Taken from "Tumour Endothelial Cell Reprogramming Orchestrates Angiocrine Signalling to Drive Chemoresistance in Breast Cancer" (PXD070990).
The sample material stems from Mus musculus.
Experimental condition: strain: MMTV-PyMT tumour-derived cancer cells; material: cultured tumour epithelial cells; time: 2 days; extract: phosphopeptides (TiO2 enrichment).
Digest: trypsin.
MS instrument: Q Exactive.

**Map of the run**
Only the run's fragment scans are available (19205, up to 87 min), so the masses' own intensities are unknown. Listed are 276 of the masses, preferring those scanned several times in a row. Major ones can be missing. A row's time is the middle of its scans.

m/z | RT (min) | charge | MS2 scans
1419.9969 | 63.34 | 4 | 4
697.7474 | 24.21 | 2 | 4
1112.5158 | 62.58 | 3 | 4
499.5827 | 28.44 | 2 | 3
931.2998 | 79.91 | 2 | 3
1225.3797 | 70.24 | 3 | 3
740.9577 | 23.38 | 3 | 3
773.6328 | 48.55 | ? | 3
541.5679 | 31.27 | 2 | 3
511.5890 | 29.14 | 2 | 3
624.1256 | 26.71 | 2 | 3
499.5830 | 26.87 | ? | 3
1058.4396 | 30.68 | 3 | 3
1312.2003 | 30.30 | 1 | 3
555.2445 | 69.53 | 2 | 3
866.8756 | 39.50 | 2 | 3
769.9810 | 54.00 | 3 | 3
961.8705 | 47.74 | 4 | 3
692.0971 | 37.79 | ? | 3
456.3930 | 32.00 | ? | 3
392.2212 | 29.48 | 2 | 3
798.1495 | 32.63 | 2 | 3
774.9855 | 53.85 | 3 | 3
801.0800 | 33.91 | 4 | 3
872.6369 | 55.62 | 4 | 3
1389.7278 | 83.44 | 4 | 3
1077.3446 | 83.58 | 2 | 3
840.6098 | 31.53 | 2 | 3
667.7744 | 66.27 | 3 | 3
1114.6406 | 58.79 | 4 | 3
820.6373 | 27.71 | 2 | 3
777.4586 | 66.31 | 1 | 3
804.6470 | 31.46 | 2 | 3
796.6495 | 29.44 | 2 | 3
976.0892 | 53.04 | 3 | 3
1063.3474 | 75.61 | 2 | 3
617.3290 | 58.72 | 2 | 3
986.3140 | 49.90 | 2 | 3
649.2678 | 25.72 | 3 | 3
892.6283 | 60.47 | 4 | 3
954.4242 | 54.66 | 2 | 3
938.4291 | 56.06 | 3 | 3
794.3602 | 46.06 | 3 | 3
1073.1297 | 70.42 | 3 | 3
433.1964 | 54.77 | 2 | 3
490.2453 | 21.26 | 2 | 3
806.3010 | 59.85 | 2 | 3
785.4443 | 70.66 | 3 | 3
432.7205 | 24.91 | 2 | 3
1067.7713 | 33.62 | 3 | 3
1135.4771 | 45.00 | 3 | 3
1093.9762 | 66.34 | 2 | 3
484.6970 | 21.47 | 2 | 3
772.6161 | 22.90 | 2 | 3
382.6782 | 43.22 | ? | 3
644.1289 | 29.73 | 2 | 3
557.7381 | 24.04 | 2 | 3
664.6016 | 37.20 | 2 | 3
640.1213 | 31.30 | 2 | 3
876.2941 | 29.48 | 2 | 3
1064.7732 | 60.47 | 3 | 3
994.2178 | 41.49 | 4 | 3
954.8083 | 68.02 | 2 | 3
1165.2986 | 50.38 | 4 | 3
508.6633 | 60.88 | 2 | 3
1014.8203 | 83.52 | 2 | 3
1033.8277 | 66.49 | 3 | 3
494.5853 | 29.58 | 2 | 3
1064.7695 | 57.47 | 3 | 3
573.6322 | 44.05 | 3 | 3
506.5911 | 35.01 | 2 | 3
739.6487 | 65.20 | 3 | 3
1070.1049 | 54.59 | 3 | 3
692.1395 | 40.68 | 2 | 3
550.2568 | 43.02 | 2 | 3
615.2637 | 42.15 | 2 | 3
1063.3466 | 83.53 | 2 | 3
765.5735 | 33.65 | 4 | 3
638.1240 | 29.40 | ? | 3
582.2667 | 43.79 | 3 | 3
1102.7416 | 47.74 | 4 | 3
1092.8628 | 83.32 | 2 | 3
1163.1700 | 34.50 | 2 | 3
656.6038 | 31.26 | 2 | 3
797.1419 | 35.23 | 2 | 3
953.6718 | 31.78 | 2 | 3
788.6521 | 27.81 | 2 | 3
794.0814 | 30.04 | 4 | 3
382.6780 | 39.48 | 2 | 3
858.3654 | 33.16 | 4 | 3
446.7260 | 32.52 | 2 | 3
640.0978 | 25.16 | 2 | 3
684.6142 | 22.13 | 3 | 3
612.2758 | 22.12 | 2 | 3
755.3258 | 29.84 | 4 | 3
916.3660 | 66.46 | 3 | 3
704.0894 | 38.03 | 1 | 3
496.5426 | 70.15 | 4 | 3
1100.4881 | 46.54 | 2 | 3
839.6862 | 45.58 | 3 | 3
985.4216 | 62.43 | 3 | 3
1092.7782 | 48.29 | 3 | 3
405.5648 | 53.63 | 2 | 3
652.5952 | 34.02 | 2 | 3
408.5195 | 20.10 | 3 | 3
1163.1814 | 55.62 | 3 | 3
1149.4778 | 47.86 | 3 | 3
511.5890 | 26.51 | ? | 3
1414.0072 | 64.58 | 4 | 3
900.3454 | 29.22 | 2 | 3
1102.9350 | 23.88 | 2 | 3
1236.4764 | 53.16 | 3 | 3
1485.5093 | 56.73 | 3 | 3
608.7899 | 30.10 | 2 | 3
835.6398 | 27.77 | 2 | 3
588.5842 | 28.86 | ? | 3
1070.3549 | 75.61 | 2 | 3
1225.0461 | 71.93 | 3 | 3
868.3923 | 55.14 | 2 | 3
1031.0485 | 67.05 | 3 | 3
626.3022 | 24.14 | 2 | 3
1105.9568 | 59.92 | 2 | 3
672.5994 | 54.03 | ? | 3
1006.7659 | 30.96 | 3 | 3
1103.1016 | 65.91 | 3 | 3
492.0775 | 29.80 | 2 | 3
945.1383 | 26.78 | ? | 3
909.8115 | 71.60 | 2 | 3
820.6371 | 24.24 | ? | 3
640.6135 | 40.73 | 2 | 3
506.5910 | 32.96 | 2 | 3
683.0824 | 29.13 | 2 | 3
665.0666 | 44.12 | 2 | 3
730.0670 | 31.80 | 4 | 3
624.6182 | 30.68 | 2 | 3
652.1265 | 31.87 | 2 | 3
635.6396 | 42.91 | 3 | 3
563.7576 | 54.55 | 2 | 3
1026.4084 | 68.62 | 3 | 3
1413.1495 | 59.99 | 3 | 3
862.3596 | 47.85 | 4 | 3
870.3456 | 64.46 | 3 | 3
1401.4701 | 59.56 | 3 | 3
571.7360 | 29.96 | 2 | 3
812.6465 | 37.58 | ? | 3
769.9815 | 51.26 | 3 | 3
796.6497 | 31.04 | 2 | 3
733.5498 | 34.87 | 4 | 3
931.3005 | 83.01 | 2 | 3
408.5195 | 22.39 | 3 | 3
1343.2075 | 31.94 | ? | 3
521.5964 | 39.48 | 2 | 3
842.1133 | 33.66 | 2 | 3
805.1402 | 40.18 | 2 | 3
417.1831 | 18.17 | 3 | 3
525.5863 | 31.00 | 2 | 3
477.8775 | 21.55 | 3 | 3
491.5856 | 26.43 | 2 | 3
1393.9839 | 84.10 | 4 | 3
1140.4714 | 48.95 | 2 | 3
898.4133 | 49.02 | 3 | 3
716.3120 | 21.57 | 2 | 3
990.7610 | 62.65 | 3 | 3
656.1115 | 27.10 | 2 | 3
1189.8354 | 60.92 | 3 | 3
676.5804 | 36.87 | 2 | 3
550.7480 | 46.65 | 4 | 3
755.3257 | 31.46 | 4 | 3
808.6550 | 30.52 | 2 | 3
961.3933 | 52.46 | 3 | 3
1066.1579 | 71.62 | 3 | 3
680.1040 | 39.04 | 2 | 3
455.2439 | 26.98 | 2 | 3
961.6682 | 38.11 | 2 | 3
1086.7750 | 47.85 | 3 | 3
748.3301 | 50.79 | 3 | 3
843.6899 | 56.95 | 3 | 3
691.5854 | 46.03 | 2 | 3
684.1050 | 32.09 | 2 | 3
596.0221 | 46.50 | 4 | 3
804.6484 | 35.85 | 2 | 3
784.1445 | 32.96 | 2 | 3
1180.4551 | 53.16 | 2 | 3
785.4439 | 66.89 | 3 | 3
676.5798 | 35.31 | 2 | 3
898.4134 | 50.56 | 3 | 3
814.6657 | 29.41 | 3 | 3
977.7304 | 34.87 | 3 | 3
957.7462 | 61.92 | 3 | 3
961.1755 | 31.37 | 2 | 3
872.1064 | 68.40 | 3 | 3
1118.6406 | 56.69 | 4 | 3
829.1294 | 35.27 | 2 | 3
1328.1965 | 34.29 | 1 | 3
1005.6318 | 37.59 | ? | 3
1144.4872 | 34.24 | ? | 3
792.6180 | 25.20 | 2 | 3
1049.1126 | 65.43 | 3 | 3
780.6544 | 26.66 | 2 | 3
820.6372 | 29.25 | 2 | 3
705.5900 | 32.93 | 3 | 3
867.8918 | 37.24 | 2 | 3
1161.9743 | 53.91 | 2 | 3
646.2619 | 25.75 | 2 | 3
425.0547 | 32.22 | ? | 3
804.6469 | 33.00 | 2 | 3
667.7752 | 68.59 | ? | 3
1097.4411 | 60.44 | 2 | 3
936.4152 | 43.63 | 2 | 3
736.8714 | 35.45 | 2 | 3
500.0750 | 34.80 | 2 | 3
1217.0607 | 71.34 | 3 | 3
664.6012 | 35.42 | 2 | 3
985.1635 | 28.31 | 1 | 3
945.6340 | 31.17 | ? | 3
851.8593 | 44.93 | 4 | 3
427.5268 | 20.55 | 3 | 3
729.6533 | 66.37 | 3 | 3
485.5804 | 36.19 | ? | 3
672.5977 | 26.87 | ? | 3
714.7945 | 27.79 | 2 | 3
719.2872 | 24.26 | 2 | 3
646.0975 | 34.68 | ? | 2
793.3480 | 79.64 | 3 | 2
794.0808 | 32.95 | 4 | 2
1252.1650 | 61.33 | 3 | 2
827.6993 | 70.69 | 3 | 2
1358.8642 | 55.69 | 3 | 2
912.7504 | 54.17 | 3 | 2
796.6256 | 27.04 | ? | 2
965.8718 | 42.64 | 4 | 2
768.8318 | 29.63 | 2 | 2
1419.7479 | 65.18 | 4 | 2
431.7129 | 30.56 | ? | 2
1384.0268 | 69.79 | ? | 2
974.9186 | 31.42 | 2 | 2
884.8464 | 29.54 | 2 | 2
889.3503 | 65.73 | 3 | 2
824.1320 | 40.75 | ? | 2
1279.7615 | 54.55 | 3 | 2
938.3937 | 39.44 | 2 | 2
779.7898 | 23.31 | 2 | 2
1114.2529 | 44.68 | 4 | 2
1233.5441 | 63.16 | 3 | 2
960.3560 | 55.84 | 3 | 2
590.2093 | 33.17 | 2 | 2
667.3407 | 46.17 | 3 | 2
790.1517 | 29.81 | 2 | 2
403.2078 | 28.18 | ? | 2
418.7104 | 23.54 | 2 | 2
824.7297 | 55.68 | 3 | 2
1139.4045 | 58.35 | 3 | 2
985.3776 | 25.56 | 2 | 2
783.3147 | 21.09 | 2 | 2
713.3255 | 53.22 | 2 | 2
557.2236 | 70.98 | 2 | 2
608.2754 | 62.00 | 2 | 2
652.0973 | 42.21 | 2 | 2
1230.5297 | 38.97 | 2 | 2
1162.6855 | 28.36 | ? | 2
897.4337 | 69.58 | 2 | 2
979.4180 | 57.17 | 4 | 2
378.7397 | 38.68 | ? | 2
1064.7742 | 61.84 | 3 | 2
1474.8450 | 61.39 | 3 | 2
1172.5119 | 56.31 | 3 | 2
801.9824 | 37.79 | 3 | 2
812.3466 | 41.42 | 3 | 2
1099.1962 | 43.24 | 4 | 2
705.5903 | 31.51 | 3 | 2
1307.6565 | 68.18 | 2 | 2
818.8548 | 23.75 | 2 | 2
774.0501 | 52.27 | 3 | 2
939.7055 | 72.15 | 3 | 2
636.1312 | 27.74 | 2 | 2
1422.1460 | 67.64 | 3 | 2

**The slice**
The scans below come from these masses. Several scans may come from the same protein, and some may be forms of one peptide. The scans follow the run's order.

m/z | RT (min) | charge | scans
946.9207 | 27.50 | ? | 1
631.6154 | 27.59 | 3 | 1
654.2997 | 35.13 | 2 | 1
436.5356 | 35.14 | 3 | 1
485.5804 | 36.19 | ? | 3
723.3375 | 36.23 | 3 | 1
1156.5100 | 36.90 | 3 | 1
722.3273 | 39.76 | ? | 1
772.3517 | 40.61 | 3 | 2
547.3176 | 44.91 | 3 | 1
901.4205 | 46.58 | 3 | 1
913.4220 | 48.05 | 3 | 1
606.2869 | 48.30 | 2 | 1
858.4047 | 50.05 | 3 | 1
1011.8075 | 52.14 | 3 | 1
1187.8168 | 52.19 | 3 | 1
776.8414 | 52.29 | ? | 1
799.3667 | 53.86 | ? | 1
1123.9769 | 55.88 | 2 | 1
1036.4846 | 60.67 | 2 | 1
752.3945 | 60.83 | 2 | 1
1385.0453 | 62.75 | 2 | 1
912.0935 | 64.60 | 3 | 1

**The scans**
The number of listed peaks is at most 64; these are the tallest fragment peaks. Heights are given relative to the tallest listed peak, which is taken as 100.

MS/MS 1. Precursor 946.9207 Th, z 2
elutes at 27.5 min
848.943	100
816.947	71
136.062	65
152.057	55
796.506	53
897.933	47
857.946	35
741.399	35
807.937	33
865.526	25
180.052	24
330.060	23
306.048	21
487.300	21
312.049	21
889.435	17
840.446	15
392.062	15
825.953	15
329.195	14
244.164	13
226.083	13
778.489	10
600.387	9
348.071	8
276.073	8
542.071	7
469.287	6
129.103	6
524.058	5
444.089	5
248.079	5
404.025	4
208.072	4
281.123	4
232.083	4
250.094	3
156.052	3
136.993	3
Putative peptide: T(ph)NTM(ox)NGSKS(ph)PVISRPK
Chance of being right: 45%
Close rivals: TNTM(ox)NGS(ph)KS(ph)PVISRPK (20%); TNT(ph)M(ox)NGSKS(ph)PVISRPK (20%)
Source protein: Protein enabled homolog (Enah, Q03173)
Peak annotations under the best match:
mz,ion
129.103,y1-18
244.164,y2
469.287,y4-18
487.300,y4
600.387,y5
778.489,y7-18
796.506,y7
865.526,y8-98
897.933,p-98^2+

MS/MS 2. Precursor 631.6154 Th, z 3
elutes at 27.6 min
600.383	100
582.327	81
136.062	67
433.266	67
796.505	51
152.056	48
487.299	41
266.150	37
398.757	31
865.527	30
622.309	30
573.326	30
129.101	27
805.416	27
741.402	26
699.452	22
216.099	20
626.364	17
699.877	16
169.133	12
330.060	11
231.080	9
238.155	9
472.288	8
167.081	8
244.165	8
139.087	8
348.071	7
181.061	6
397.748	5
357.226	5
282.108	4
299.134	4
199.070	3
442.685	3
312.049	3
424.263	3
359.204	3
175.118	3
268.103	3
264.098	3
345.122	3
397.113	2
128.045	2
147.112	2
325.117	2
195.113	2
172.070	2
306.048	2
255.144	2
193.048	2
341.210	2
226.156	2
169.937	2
Putative peptide: TNT(ph)M(ox)NGSKS(ph)PVISRPK
Chance of being right: 85%
Close rivals: T(ph)NTM(ox)NGSKS(ph)PVISRPK (10%)
Source protein: Protein enabled homolog (Enah, Q03173)
Peak annotations under the best match:
mz,ion
147.112,y1
199.070,b2-17
216.099,b2
226.156,y2-18
244.165,y2
299.134,b3-98
357.226,internal ISR
397.113,b3
398.757,y7^2+
433.266,y8-98^2+
487.299,y4
600.383,y5
626.364,y12-98^2+
699.452,y6
699.877,y13-98^2+
796.505,y7
865.527,y8-98

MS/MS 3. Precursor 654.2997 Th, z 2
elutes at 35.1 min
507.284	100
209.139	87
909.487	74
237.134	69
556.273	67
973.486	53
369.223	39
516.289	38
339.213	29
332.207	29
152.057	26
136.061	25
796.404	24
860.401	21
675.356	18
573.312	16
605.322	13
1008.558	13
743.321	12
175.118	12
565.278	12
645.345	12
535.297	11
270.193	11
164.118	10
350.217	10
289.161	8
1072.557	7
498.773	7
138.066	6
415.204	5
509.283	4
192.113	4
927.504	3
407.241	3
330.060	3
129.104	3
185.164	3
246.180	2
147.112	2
Putative peptide: HVIGLQM(ox)GS(ph)NR
Chance of being right: 98%
Source protein: Transgelin (Tagln, P37804)
Peak annotations:
mz,ion
175.118,y1
209.139,a2
237.134,b2
289.161,y2
332.207,b3-18
350.217,b3
407.241,b4
415.204,y4-98
860.401,y8-98
973.486,y9-98
1072.557,y10-98

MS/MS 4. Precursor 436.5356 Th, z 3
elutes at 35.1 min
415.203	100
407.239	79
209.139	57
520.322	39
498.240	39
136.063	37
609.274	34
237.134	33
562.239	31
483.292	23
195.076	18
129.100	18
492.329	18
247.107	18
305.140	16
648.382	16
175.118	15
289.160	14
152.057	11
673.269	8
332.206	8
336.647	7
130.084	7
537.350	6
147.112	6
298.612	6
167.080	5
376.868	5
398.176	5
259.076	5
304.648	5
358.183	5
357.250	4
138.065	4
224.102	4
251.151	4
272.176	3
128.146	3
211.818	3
The same neutral mass as scan 3, in a different charge state and at about the same time. Shared peaks include that scan's b2, b4, y1 and y2.
Putative peptide: HVIGLQM(ox)GS(ph)NR
Chance of being right: 99%
Source protein: Transgelin (Tagln, P37804)
Peak annotations:
mz,ion
175.118,y1
209.139,a2
237.134,b2
289.160,y2
332.206,b3-18
358.183,y3-98
407.239,b4
415.203,y4-98
492.329,a5
520.322,b5
562.239,y5-98
648.382,b6

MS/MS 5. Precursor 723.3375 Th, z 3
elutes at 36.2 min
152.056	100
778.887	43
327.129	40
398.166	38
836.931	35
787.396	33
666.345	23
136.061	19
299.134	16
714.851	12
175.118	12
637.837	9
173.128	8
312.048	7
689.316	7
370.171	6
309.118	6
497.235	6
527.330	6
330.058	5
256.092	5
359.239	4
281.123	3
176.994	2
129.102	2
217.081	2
Putative peptide: (pyro)-QGSAAVQNGPAGHNRDS(ph)VALR
Chance of being right: 99%
Source protein: Raftlin (Rftn1, Q6A0D4)
Peak annotations:
mz,ion
175.118,y1
256.092,b3
299.134,a4
309.118,b4-18
327.129,b4
359.239,y3
370.171,a5
398.166,b5
497.235,b6
527.330,y5-98
637.837,y12-98^2+
666.345,y13-98^2+
787.396,y15-98^2+
836.931,y16-98^2+

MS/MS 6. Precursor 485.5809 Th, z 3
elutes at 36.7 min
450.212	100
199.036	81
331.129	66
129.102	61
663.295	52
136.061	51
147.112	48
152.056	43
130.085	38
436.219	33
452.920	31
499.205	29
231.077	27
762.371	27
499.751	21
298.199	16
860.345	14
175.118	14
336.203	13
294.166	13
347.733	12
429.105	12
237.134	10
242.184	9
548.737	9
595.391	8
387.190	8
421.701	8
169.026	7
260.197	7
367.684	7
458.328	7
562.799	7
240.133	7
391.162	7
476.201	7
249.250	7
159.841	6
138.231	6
Putative peptide: RHS(ph)GQDVHVVLK
Chance of being right: 99%
Source protein: NSFL1 cofactor p47 (Nsfl1c, Q9CZ44)
Peak annotations:
mz,ion
129.102,y1-18
130.085,y1-17
147.112,y1
237.134,internal VH
242.184,y2-18
260.197,y2
294.166,b2
298.199,y5^2+
336.203,internal VHV
347.733,y6^2+
450.212,b8-98^2+
452.920,p-98^3+
458.328,y4
499.205,b8^2+
499.751,b9-98^2+
548.737,b9^2+
595.391,y5
663.295,b6-98
762.371,b7-98
860.345,b7

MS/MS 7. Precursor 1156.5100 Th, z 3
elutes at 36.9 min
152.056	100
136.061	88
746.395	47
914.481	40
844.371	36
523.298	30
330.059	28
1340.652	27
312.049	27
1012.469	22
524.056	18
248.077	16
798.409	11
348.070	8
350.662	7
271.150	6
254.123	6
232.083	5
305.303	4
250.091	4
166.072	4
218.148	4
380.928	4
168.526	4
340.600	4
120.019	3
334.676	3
Putative peptide: NRPETSLNQSNVTTEDM(ox)YTNGSPAPGS(ph)PAHAK
Chance of being right: 60%
Source protein: 55 kDa erythrocyte membrane protein (Mpp1, P70290), if the peptide is right
Peak annotations:
mz,ion
218.148,y2
254.123,b2-17
271.150,b2
523.298,y5
746.395,y8-98
798.409,b7
844.371,y8
914.481,y10-98
1012.469,y10
1340.652,b12

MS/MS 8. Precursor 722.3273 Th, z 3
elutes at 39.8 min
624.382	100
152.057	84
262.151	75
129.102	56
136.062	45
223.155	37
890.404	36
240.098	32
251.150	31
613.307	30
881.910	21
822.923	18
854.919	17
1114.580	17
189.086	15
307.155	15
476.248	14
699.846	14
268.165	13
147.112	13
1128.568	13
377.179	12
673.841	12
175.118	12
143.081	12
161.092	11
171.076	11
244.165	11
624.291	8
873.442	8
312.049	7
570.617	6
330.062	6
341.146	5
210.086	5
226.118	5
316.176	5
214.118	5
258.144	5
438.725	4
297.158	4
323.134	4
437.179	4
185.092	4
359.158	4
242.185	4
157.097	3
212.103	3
Putative peptide: STST(ph)PNVHM(ox)VSTTLHVDSR
Chance of being right: 60%
Close rivals: STS(ph)TPNVHM(ox)VSTTLHVDSR (30%); S(ph)TSTPNVHM(ox)VSTTLHVDSR (5%)
Source protein: RAF proto-oncogene serine/threonine-protein kinase (Raf1, Q99N57)
Peak annotations under the best match:
mz,ion
161.092,a2
171.076,b2-18
175.118,y1
189.086,b2
262.151,y2
307.155,y5^2+
359.158,b4-98
377.179,y3
476.248,y4
613.307,y5
699.846,y12^2+
822.923,y15-64^2+
854.919,y15^2+
1114.580,y10

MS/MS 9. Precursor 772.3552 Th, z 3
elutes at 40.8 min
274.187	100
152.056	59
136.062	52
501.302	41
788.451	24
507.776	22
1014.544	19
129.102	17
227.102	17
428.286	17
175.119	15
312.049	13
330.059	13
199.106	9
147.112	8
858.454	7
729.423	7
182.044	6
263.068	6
Putative peptide: no confident match

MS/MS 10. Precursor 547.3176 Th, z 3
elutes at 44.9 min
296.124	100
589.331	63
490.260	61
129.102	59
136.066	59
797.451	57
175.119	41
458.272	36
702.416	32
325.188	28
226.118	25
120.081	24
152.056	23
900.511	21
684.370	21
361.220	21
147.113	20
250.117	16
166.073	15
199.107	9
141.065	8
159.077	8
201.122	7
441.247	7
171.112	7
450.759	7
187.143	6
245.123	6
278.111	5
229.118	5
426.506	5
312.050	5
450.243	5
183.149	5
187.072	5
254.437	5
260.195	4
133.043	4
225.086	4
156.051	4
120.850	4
Putative peptide: KVPQVSTPTLVEVSR
Chance of being right: 90%
Source protein: Albumin (ALB, P02769, Bos taurus), a common contaminant
Peak annotations:
mz,ion
175.119,y1
245.123,y2-17
325.188,internal VPQ
361.220,y3
450.759,y8^2+
490.260,y4
589.331,y5
702.416,y6
900.511,y8

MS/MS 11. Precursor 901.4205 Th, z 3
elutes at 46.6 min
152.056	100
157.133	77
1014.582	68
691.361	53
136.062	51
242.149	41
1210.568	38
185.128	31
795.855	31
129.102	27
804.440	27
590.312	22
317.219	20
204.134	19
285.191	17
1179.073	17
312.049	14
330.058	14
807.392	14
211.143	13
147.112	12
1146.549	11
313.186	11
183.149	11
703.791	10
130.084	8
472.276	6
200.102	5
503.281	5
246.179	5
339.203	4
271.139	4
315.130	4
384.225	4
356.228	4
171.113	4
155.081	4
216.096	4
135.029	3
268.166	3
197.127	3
Putative peptide: ALGAADLMEHHSGSQS(ph)PLLTTGELGK via the M+2 peak
Chance of being right: 40%
Close rivals: ALGAADLMEHHSGSQSPLLT(ph)TGELGK via the M+2 peak (15%); ALGAADLMEHHS(ph)GSQ(deam)SPLLTTGELGK via the M+1 peak (15%); ALGAADLMEHHSGSQSPLLTT(ph)GELGK via the M+2 peak (10%)
Source protein: Mediator of RNA polymerase II transcription subunit 1 (Med1, Q925J9), if the peptide is right
Peak annotations under the best match:
mz,ion
129.102,y1-18
130.084,y1-17
147.112,y1
157.133,a2
185.128,b2
200.102,internal GAA
204.134,y2
242.149,b3
285.191,a4
313.186,b4
315.130,internal GAAD
317.219,y3
356.228,a5
384.225,b5
503.281,y5

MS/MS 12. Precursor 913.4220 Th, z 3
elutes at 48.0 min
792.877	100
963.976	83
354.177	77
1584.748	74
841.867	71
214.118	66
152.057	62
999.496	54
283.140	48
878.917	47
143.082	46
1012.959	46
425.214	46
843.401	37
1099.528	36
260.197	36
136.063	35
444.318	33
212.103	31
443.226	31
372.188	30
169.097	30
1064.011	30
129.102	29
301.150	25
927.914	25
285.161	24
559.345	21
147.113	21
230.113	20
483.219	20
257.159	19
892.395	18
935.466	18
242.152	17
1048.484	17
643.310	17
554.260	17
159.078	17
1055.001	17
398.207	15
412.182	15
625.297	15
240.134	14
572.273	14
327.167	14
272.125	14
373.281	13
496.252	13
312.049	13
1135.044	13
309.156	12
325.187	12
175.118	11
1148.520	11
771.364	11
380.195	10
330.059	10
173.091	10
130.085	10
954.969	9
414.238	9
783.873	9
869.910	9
Putative peptide: AAAASAAEAGIATPGTEGERDS(ph)DDALLK
Chance of being right: 60%
Close rivals: AAAASAAEAGIATPGT(ph)EGERDSDDALLK (35%)
Source protein: Isoform Rpn10B of 26S proteasome non-ATPase regulatory subunit 4 (Psmd4, O35226-2) (or a close relative)
Peak annotations under the best match:
mz,ion
129.102,y1-18
130.085,y1-17
143.082,b2
147.113,y1
159.078,internal AS
173.091,internal AT
212.103,internal AAS-18
214.118,b3
230.113,internal AAS
242.152,internal AGI
260.197,y2
272.125,internal AAE
301.150,internal AAAS
327.167,internal ATPG
354.177,b5-18
372.188,b5
373.281,y3
412.182,y7-18^2+
425.214,b6-18
443.226,b6
444.318,y4
496.252,b7-18
559.345,y5
625.297,b8-18
643.310,b8
771.364,b10
792.877,y15-98^2+
841.867,y15^2+
843.401,y16-98^2+
878.917,y17-98^2+
892.395,y16^2+
927.914,y17^2+
935.466,y18-98^2+
963.976,y19-98^2+
999.496,y20-98^2+
1012.959,y19^2+
1048.484,y20^2+
1064.011,y21-98^2+
1099.528,y22-98^2+
1135.044,y23-98^2+
1148.520,y22^2+
1584.748,y15-98

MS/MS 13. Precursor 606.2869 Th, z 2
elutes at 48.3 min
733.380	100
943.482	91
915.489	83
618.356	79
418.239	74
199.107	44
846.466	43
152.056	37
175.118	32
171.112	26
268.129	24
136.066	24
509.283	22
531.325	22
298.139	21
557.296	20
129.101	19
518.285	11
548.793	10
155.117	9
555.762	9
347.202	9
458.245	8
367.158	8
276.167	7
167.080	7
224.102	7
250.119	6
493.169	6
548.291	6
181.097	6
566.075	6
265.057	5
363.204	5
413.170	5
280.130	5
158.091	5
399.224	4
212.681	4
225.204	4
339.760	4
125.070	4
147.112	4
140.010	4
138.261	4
Putative peptide: TPS(ph)LDSIAATR
Chance of being right: 99%
Source protein: Angiomotin-like protein 2 (Amotl2, Q8K371)
Peak annotations:
mz,ion
158.091,y1-17
171.112,a2
175.118,y1
181.097,b2-18
199.107,b2
265.057,internal PS(ph)
268.129,b3-98
276.167,y2
347.202,y3
418.239,y4
458.245,y9-98^2+
493.169,internal PS(ph)LD
531.325,y5
555.762,y10^2+
557.296,p-98^2+
618.356,y6
733.380,y7
846.466,y8
915.489,y9-98

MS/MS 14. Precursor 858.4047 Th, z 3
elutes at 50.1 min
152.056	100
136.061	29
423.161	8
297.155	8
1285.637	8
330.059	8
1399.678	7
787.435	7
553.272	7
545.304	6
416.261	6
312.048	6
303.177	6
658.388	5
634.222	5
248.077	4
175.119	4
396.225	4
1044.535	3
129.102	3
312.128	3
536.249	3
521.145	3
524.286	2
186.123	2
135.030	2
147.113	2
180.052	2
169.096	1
Putative peptide: QNS(ph)QLPAQVQNGPSQEELEIQR
Chance of being right: 99%
Source protein: Protein enabled homolog (Enah, Q03173)
Peak annotations:
mz,ion
175.119,y1
297.155,internal PAQ
303.177,y2
312.128,b3-98
396.225,internal PAQV
416.261,y3
545.304,y4
553.272,b5-98
634.222,b5-17
658.388,y5
787.435,y6
1044.535,y8
1285.637,y11
1399.678,y12

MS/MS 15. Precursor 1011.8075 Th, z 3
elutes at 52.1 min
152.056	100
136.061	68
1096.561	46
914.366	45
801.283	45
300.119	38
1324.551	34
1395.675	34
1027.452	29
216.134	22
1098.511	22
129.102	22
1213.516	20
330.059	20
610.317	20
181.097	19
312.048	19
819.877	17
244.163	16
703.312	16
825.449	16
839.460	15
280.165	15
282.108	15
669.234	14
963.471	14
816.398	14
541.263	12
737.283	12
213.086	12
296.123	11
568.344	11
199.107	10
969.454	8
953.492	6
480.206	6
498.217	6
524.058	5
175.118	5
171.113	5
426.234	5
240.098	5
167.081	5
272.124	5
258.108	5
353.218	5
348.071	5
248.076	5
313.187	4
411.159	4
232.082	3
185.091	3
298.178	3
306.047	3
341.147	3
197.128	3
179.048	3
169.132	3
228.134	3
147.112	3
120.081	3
Putative peptide: DGVSKPVGVEQPSDPTVQDALLDQM(ox)S(ph)PK
Chance of being right: 90%
Source protein: Transforming acidic coiled-coil-containing protein 1 (Tacc1, Q6Y685)
Peak annotations:
mz,ion
129.102,y1-18
147.112,y1
167.081,internal PS-18
169.132,internal PV-28
171.113,internal PT-28
181.097,internal PT-18
185.091,internal PS
197.128,internal PV
199.107,internal PT
213.086,internal DP
216.134,internal SK
228.134,internal VQ
240.098,internal EQ-18
244.163,y2
258.108,internal EQ
272.124,b3
280.165,internal PTV-18
282.108,internal PSD-18
298.178,internal PTV
300.119,internal PSD
313.187,y3-98
341.147,b4-18
353.218,internal PVGV
411.159,y3
426.234,internal PTVQ
498.217,internal PSDPT
541.263,internal PTVQD
610.317,internal PVGVEQ
669.234,y5-17
703.312,y6-98
737.283,y6-64
801.283,y6
816.398,y7-98
819.877,y14^2+
839.460,b9
914.366,y7
1027.452,y8
1096.561,b11
1213.516,y10
1324.551,y11-17
1395.675,b14

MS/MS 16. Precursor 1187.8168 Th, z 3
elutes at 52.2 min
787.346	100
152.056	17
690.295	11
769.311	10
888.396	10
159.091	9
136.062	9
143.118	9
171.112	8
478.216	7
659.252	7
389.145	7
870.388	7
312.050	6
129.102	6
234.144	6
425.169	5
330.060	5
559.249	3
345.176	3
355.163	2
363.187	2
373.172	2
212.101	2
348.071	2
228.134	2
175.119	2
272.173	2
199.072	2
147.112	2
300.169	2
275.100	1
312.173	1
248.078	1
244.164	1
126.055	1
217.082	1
Putative peptide: AVSDWIDEQEKGNSELS(ph)EAENM(ox)DTPPDDESK
Chance of being right: 40%
Close rivals: AVSDWIDEQEKGNS(ph)ELSEAENM(ox)DTPPDDESK (30%); AVSDWIDEQEKGNSELSEAENM(ox)DT(ph)PPDDESK (15%)
Source protein: Interleukin enhancer-binding factor 3 (Ilf3, Q9Z1X4)
Peak annotations under the best match:
mz,ion
129.102,y1-18
143.118,a2
147.112,y1
159.091,immonium W
171.112,b2
199.072,internal SE-18
217.082,internal SE
234.144,y2
272.173,internal WI-28
300.169,internal WI
345.176,y3-18
355.163,b4-18
363.187,y3
373.172,b4
389.145,internal SDW
425.169,internal PPDD
478.216,y4
559.249,b5
690.295,y6
787.346,y7
870.388,y8-18
888.396,y8

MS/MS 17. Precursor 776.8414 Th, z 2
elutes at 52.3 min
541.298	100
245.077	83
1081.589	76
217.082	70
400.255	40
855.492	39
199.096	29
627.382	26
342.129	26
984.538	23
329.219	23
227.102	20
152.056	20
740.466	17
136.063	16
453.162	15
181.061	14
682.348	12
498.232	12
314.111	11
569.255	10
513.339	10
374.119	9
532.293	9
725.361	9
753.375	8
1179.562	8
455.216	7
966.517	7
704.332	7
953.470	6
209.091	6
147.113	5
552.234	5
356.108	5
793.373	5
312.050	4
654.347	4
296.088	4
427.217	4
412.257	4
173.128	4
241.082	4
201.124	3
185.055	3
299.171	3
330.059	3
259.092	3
Putative peptide: DEEPEDINIAIS(ph)K
Chance of being right: 99%
Source protein: Keratinocyte-associated transmembrane protein 2 (Kct2, Q8K201) (or a close relative)
Peak annotations:
mz,ion
147.113,y1
209.091,internal EP-18
217.082,a2
227.102,internal EP
241.082,internal EE-18
245.077,b2
259.092,internal EE
299.171,internal NIA
314.111,y2
329.219,y3-98
342.129,internal PED
356.108,b3-18
374.119,b3
400.255,y4-98
412.257,internal INIA
453.162,b4-18
455.216,internal PEDI
498.232,y4
513.339,y5-98
541.298,y10-98^2+
569.255,internal PEDIN
627.382,y6-98
725.361,y6
740.466,y7-98
855.492,y8-98
953.470,y8
984.538,y9-98
1081.589,y10-98
1179.562,y10

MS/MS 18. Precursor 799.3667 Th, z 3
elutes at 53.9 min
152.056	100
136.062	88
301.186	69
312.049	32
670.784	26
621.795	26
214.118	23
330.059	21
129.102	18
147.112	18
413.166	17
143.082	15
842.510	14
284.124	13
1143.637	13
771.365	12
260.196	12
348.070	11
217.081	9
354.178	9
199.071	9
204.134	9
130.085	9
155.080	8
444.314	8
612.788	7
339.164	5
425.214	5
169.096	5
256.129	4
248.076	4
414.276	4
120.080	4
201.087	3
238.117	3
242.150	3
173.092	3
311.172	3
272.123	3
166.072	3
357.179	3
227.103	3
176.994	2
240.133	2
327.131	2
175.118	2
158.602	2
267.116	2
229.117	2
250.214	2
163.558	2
Putative peptide: AAAASAAEAGIATPGTEDS(ph)DDALLK
Chance of being right: 75%
Close rivals: AAAASAAEAGIATPGT(ph)EDSDDALLK (15%)
Source protein: 26S proteasome non-ATPase regulatory subunit 4 (Psmd4, O35226)
Peak annotations under the best match:
mz,ion
129.102,y1-18
130.085,y1-17
143.082,b2
147.112,y1
214.118,b3
238.117,internal TPG-18
242.150,internal AGI
256.129,internal TPG
260.196,y2
272.123,internal AAE
354.178,b5-18
357.179,internal TPGT
425.214,b6-18
444.314,y4
621.795,y12-98^2+
670.784,y12^2+
771.365,b10

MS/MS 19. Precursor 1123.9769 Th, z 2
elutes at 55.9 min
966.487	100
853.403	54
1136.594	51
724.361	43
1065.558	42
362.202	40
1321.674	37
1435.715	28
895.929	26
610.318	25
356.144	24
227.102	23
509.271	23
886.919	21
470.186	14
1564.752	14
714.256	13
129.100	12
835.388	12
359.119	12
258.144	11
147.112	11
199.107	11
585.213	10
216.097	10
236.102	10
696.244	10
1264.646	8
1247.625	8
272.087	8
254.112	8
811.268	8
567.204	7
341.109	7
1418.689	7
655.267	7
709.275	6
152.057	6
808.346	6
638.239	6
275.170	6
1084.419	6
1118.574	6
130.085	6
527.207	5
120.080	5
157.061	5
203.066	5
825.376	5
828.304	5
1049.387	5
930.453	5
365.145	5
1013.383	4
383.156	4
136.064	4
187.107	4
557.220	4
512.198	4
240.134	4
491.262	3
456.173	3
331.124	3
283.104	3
Putative peptide: SDSS(ph)PEENGQAVLENTFSQK
Chance of being right: 90%
Close rivals: SDS(ph)SPEENGQAVLENTFSQK (10%)
Source protein: Golgb1 protein (Golgb1, B2RWW2)
Peak annotations under the best match:
mz,ion
120.080,immonium F
130.085,y1-17
147.112,y1
199.107,internal PE-28
203.066,b2
216.097,internal NT
227.102,internal PE
258.144,y2-17
272.087,b3-18
275.170,y2
356.144,internal PEE
359.119,b4-98
362.202,y3
456.173,b5-98
470.186,internal PEEN
491.262,y4-18
509.271,y4
527.207,internal PEENG
585.213,b6-98
610.318,y5
655.267,internal PEENGQ
714.256,b7-98
724.361,y6
828.304,b8-98
835.388,y7-18
853.403,y7
886.919,y16-18^2+
895.929,y16^2+
966.487,y8
1013.383,b10-98
1065.558,y9
1084.419,b11-98
1118.574,y10-18
1136.594,y10
1247.625,y11-17
1264.646,y11
1321.674,y12
1418.689,y13-17
1435.715,y13
1564.752,y14

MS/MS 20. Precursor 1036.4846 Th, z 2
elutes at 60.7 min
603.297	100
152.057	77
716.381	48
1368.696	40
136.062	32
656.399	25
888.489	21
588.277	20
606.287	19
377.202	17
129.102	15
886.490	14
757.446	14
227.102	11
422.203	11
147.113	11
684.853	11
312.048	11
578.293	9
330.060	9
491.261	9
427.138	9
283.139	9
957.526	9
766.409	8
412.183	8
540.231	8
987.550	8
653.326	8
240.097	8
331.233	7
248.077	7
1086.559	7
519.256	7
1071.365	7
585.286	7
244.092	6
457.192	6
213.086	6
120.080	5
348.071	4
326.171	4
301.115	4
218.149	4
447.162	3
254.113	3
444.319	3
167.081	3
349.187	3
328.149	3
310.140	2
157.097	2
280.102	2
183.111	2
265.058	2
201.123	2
Putative peptide: (pyro)-QQLS(ph)PSPGQEAGILPETEK
Chance of being right: 95%
Source protein: Cytoplasmic polyadenylation element-binding protein 4 (Cpeb4, Q7TN98)
Peak annotations:
mz,ion
129.102,y1-18
147.113,y1
227.102,internal PE
240.097,b2
265.058,internal S(ph)P
283.139,internal PGQ
310.140,internal PET-18
328.149,internal PET
377.202,y3
412.183,internal PGQE
422.203,b4-98
457.192,internal PETE
519.256,b5-98
585.286,y5-18
603.297,y5
606.287,b6-98
684.853,y13^2+
716.381,y6
886.490,y8
957.526,y9
1086.559,y10
1368.696,y13

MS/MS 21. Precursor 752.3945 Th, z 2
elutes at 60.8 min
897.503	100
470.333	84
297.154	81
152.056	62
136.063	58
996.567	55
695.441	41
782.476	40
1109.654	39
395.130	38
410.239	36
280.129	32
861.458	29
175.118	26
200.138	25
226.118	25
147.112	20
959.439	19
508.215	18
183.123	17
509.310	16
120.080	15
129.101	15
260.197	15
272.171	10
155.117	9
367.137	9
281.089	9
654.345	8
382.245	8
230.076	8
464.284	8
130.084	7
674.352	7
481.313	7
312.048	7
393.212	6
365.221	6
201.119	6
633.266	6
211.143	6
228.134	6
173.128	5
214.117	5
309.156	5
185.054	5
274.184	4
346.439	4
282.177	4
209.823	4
Putative peptide: S(ph)LNLVDSPQPLLK
Chance of being right: 99%
Source protein: Phosphorylase b kinase regulatory subunit alpha, liver isoform (Phka2, Q8BWJ3)
Peak annotations:
mz,ion
129.101,y1-18
130.084,y1-17
147.112,y1
200.138,internal LN-28
211.143,internal PL
226.118,internal PQ
228.134,internal LN
260.197,y2
281.089,b2
297.154,b3-98
367.137,a3
395.130,b3
410.239,b4-98
470.333,y4
508.215,b4
509.310,b5-98
695.441,y6
782.476,y7
897.503,y8
996.567,y9
1109.654,y10

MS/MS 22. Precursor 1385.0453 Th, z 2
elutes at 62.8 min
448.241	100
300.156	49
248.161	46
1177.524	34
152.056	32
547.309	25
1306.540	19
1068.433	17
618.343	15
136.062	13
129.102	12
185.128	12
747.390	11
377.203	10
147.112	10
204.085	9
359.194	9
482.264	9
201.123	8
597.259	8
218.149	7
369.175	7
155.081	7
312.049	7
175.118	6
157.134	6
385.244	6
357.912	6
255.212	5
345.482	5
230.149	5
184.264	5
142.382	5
Putative peptide: ALDIS(ph)LS(ph)SEEEEEGDEEEAVAETK
Chance of being right: 35%
Close rivals: ALDIS(ph)LSS(ph)EEEEEGDEEEAVAETK (30%); ALDISLS(ph)S(ph)EEEEEGDEEEAVAETK (30%)
Source protein: pre-rRNA 2'-O-ribose RNA methyltransferase FTSJ3 (Ftsj3, Q9DBE9)
Peak annotations under the best match:
mz,ion
129.102,y1-18
147.112,y1
157.134,a2
185.128,b2
230.149,y2-18
248.161,y2
300.156,b3
359.194,y3-18
377.203,y3
448.241,y4
482.264,b5-98
547.309,y5
618.343,y6
747.390,y7
1177.524,y11

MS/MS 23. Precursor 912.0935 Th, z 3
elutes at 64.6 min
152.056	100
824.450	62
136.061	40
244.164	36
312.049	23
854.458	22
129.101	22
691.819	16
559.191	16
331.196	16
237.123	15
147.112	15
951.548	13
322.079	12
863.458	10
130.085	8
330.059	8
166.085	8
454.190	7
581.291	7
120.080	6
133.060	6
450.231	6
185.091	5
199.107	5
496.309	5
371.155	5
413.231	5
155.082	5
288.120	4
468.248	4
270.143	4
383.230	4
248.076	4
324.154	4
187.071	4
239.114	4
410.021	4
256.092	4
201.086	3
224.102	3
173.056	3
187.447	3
Putative peptide: ADTTTPTPTAILAPGS(ph)PAS(ph)PPGSLEPK
Chance of being right: 50%
Source protein: Bromodomain-containing protein 2 (Brd2, Q7JJ13), if the peptide is right
Peak annotations:
mz,ion
129.101,y1-18
130.085,y1-17
147.112,y1
187.071,b2
244.164,y2
270.143,internal PTA
288.120,b3
322.079,internal PGS(ph)
371.155,b4-18
383.230,internal PTAI
468.248,internal PTPTA
496.309,internal PTAIL
581.291,internal PPGSLE
691.819,y14-98^2+
824.450,y8

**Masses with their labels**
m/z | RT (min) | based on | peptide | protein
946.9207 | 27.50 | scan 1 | T(ph)NTM(ox)NGSKS(ph)PVISRPK (site uncertain) | Enah
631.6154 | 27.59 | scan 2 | TNT(ph)M(ox)NGSKS(ph)PVISRPK (site uncertain) | Enah
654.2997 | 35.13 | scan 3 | HVIGLQM(ox)GS(ph)NR | Tagln
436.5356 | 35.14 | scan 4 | HVIGLQM(ox)GS(ph)NR | Tagln
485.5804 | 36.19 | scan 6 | RHS(ph)GQDVHVVLK | Nsfl1c
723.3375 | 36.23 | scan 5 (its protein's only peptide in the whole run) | (pyro)-QGSAAVQNGPAGHNRDS(ph)VALR | Rftn1 (rests on one peptide)
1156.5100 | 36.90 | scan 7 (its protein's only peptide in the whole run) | NRPETSLNQSNVTTEDM(ox)YTNGSPAPGS(ph)PAHAK (uncertain) | Mpp1, if the peptide is right (rests on one peptide)
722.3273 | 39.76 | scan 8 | STST(ph)PNVHM(ox)VSTTLHVDSR (site uncertain) | Raf1
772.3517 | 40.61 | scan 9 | not assigned | -
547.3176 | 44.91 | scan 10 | KVPQVSTPTLVEVSR | ALB of Bos taurus, a contaminant
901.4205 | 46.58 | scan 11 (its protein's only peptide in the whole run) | ALGAADLMEHHSGSQS(ph)PLLTTGELGK via the M+2 peak (only a guess) | Med1, if the peptide is right (rests on one peptide)
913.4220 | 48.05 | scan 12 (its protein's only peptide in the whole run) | AAAASAAEAGIATPGTEGERDS(ph)DDALLK (site uncertain) | Psmd4 (or a close relative) (rests on one peptide)
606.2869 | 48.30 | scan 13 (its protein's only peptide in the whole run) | TPS(ph)LDSIAATR | Amotl2 (rests on one peptide)
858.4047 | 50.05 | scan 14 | QNS(ph)QLPAQVQNGPSQEELEIQR | Enah
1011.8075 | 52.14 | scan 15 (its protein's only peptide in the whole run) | DGVSKPVGVEQPSDPTVQDALLDQM(ox)S(ph)PK | Tacc1 (rests on one peptide)
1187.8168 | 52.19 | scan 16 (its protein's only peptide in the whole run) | AVSDWIDEQEKGNSELS(ph)EAENM(ox)DTPPDDESK (site uncertain) | Ilf3 (rests on one peptide)
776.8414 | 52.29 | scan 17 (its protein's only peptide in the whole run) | DEEPEDINIAIS(ph)K | Kct2 (or a close relative) (rests on one peptide)
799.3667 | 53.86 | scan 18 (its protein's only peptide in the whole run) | AAAASAAEAGIATPGTEDS(ph)DDALLK (site uncertain) | Psmd4 (rests on one peptide)
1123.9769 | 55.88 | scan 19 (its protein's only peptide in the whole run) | SDSS(ph)PEENGQAVLENTFSQK (site uncertain) | Golgb1 (rests on one peptide)
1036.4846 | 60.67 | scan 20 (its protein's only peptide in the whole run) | (pyro)-QQLS(ph)PSPGQEAGILPETEK | Cpeb4 (rests on one peptide)
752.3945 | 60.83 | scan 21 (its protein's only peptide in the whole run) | S(ph)LNLVDSPQPLLK | Phka2 (rests on one peptide)
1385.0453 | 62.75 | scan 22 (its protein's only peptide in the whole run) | ALDIS(ph)LS(ph)SEEEEEGDEEEAVAETK (site uncertain) | Ftsj3 (rests on one peptide)
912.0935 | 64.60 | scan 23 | ADTTTPTPTAILAPGS(ph)PAS(ph)PPGSLEPK (only a guess) | Brd2, if the peptide is right

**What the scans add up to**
- Scans 1, 2 and 14: 2 peptides of Protein enabled homolog (Enah, Q03173). These scans cover residues 142-163 and 732-747 of its 802 residues.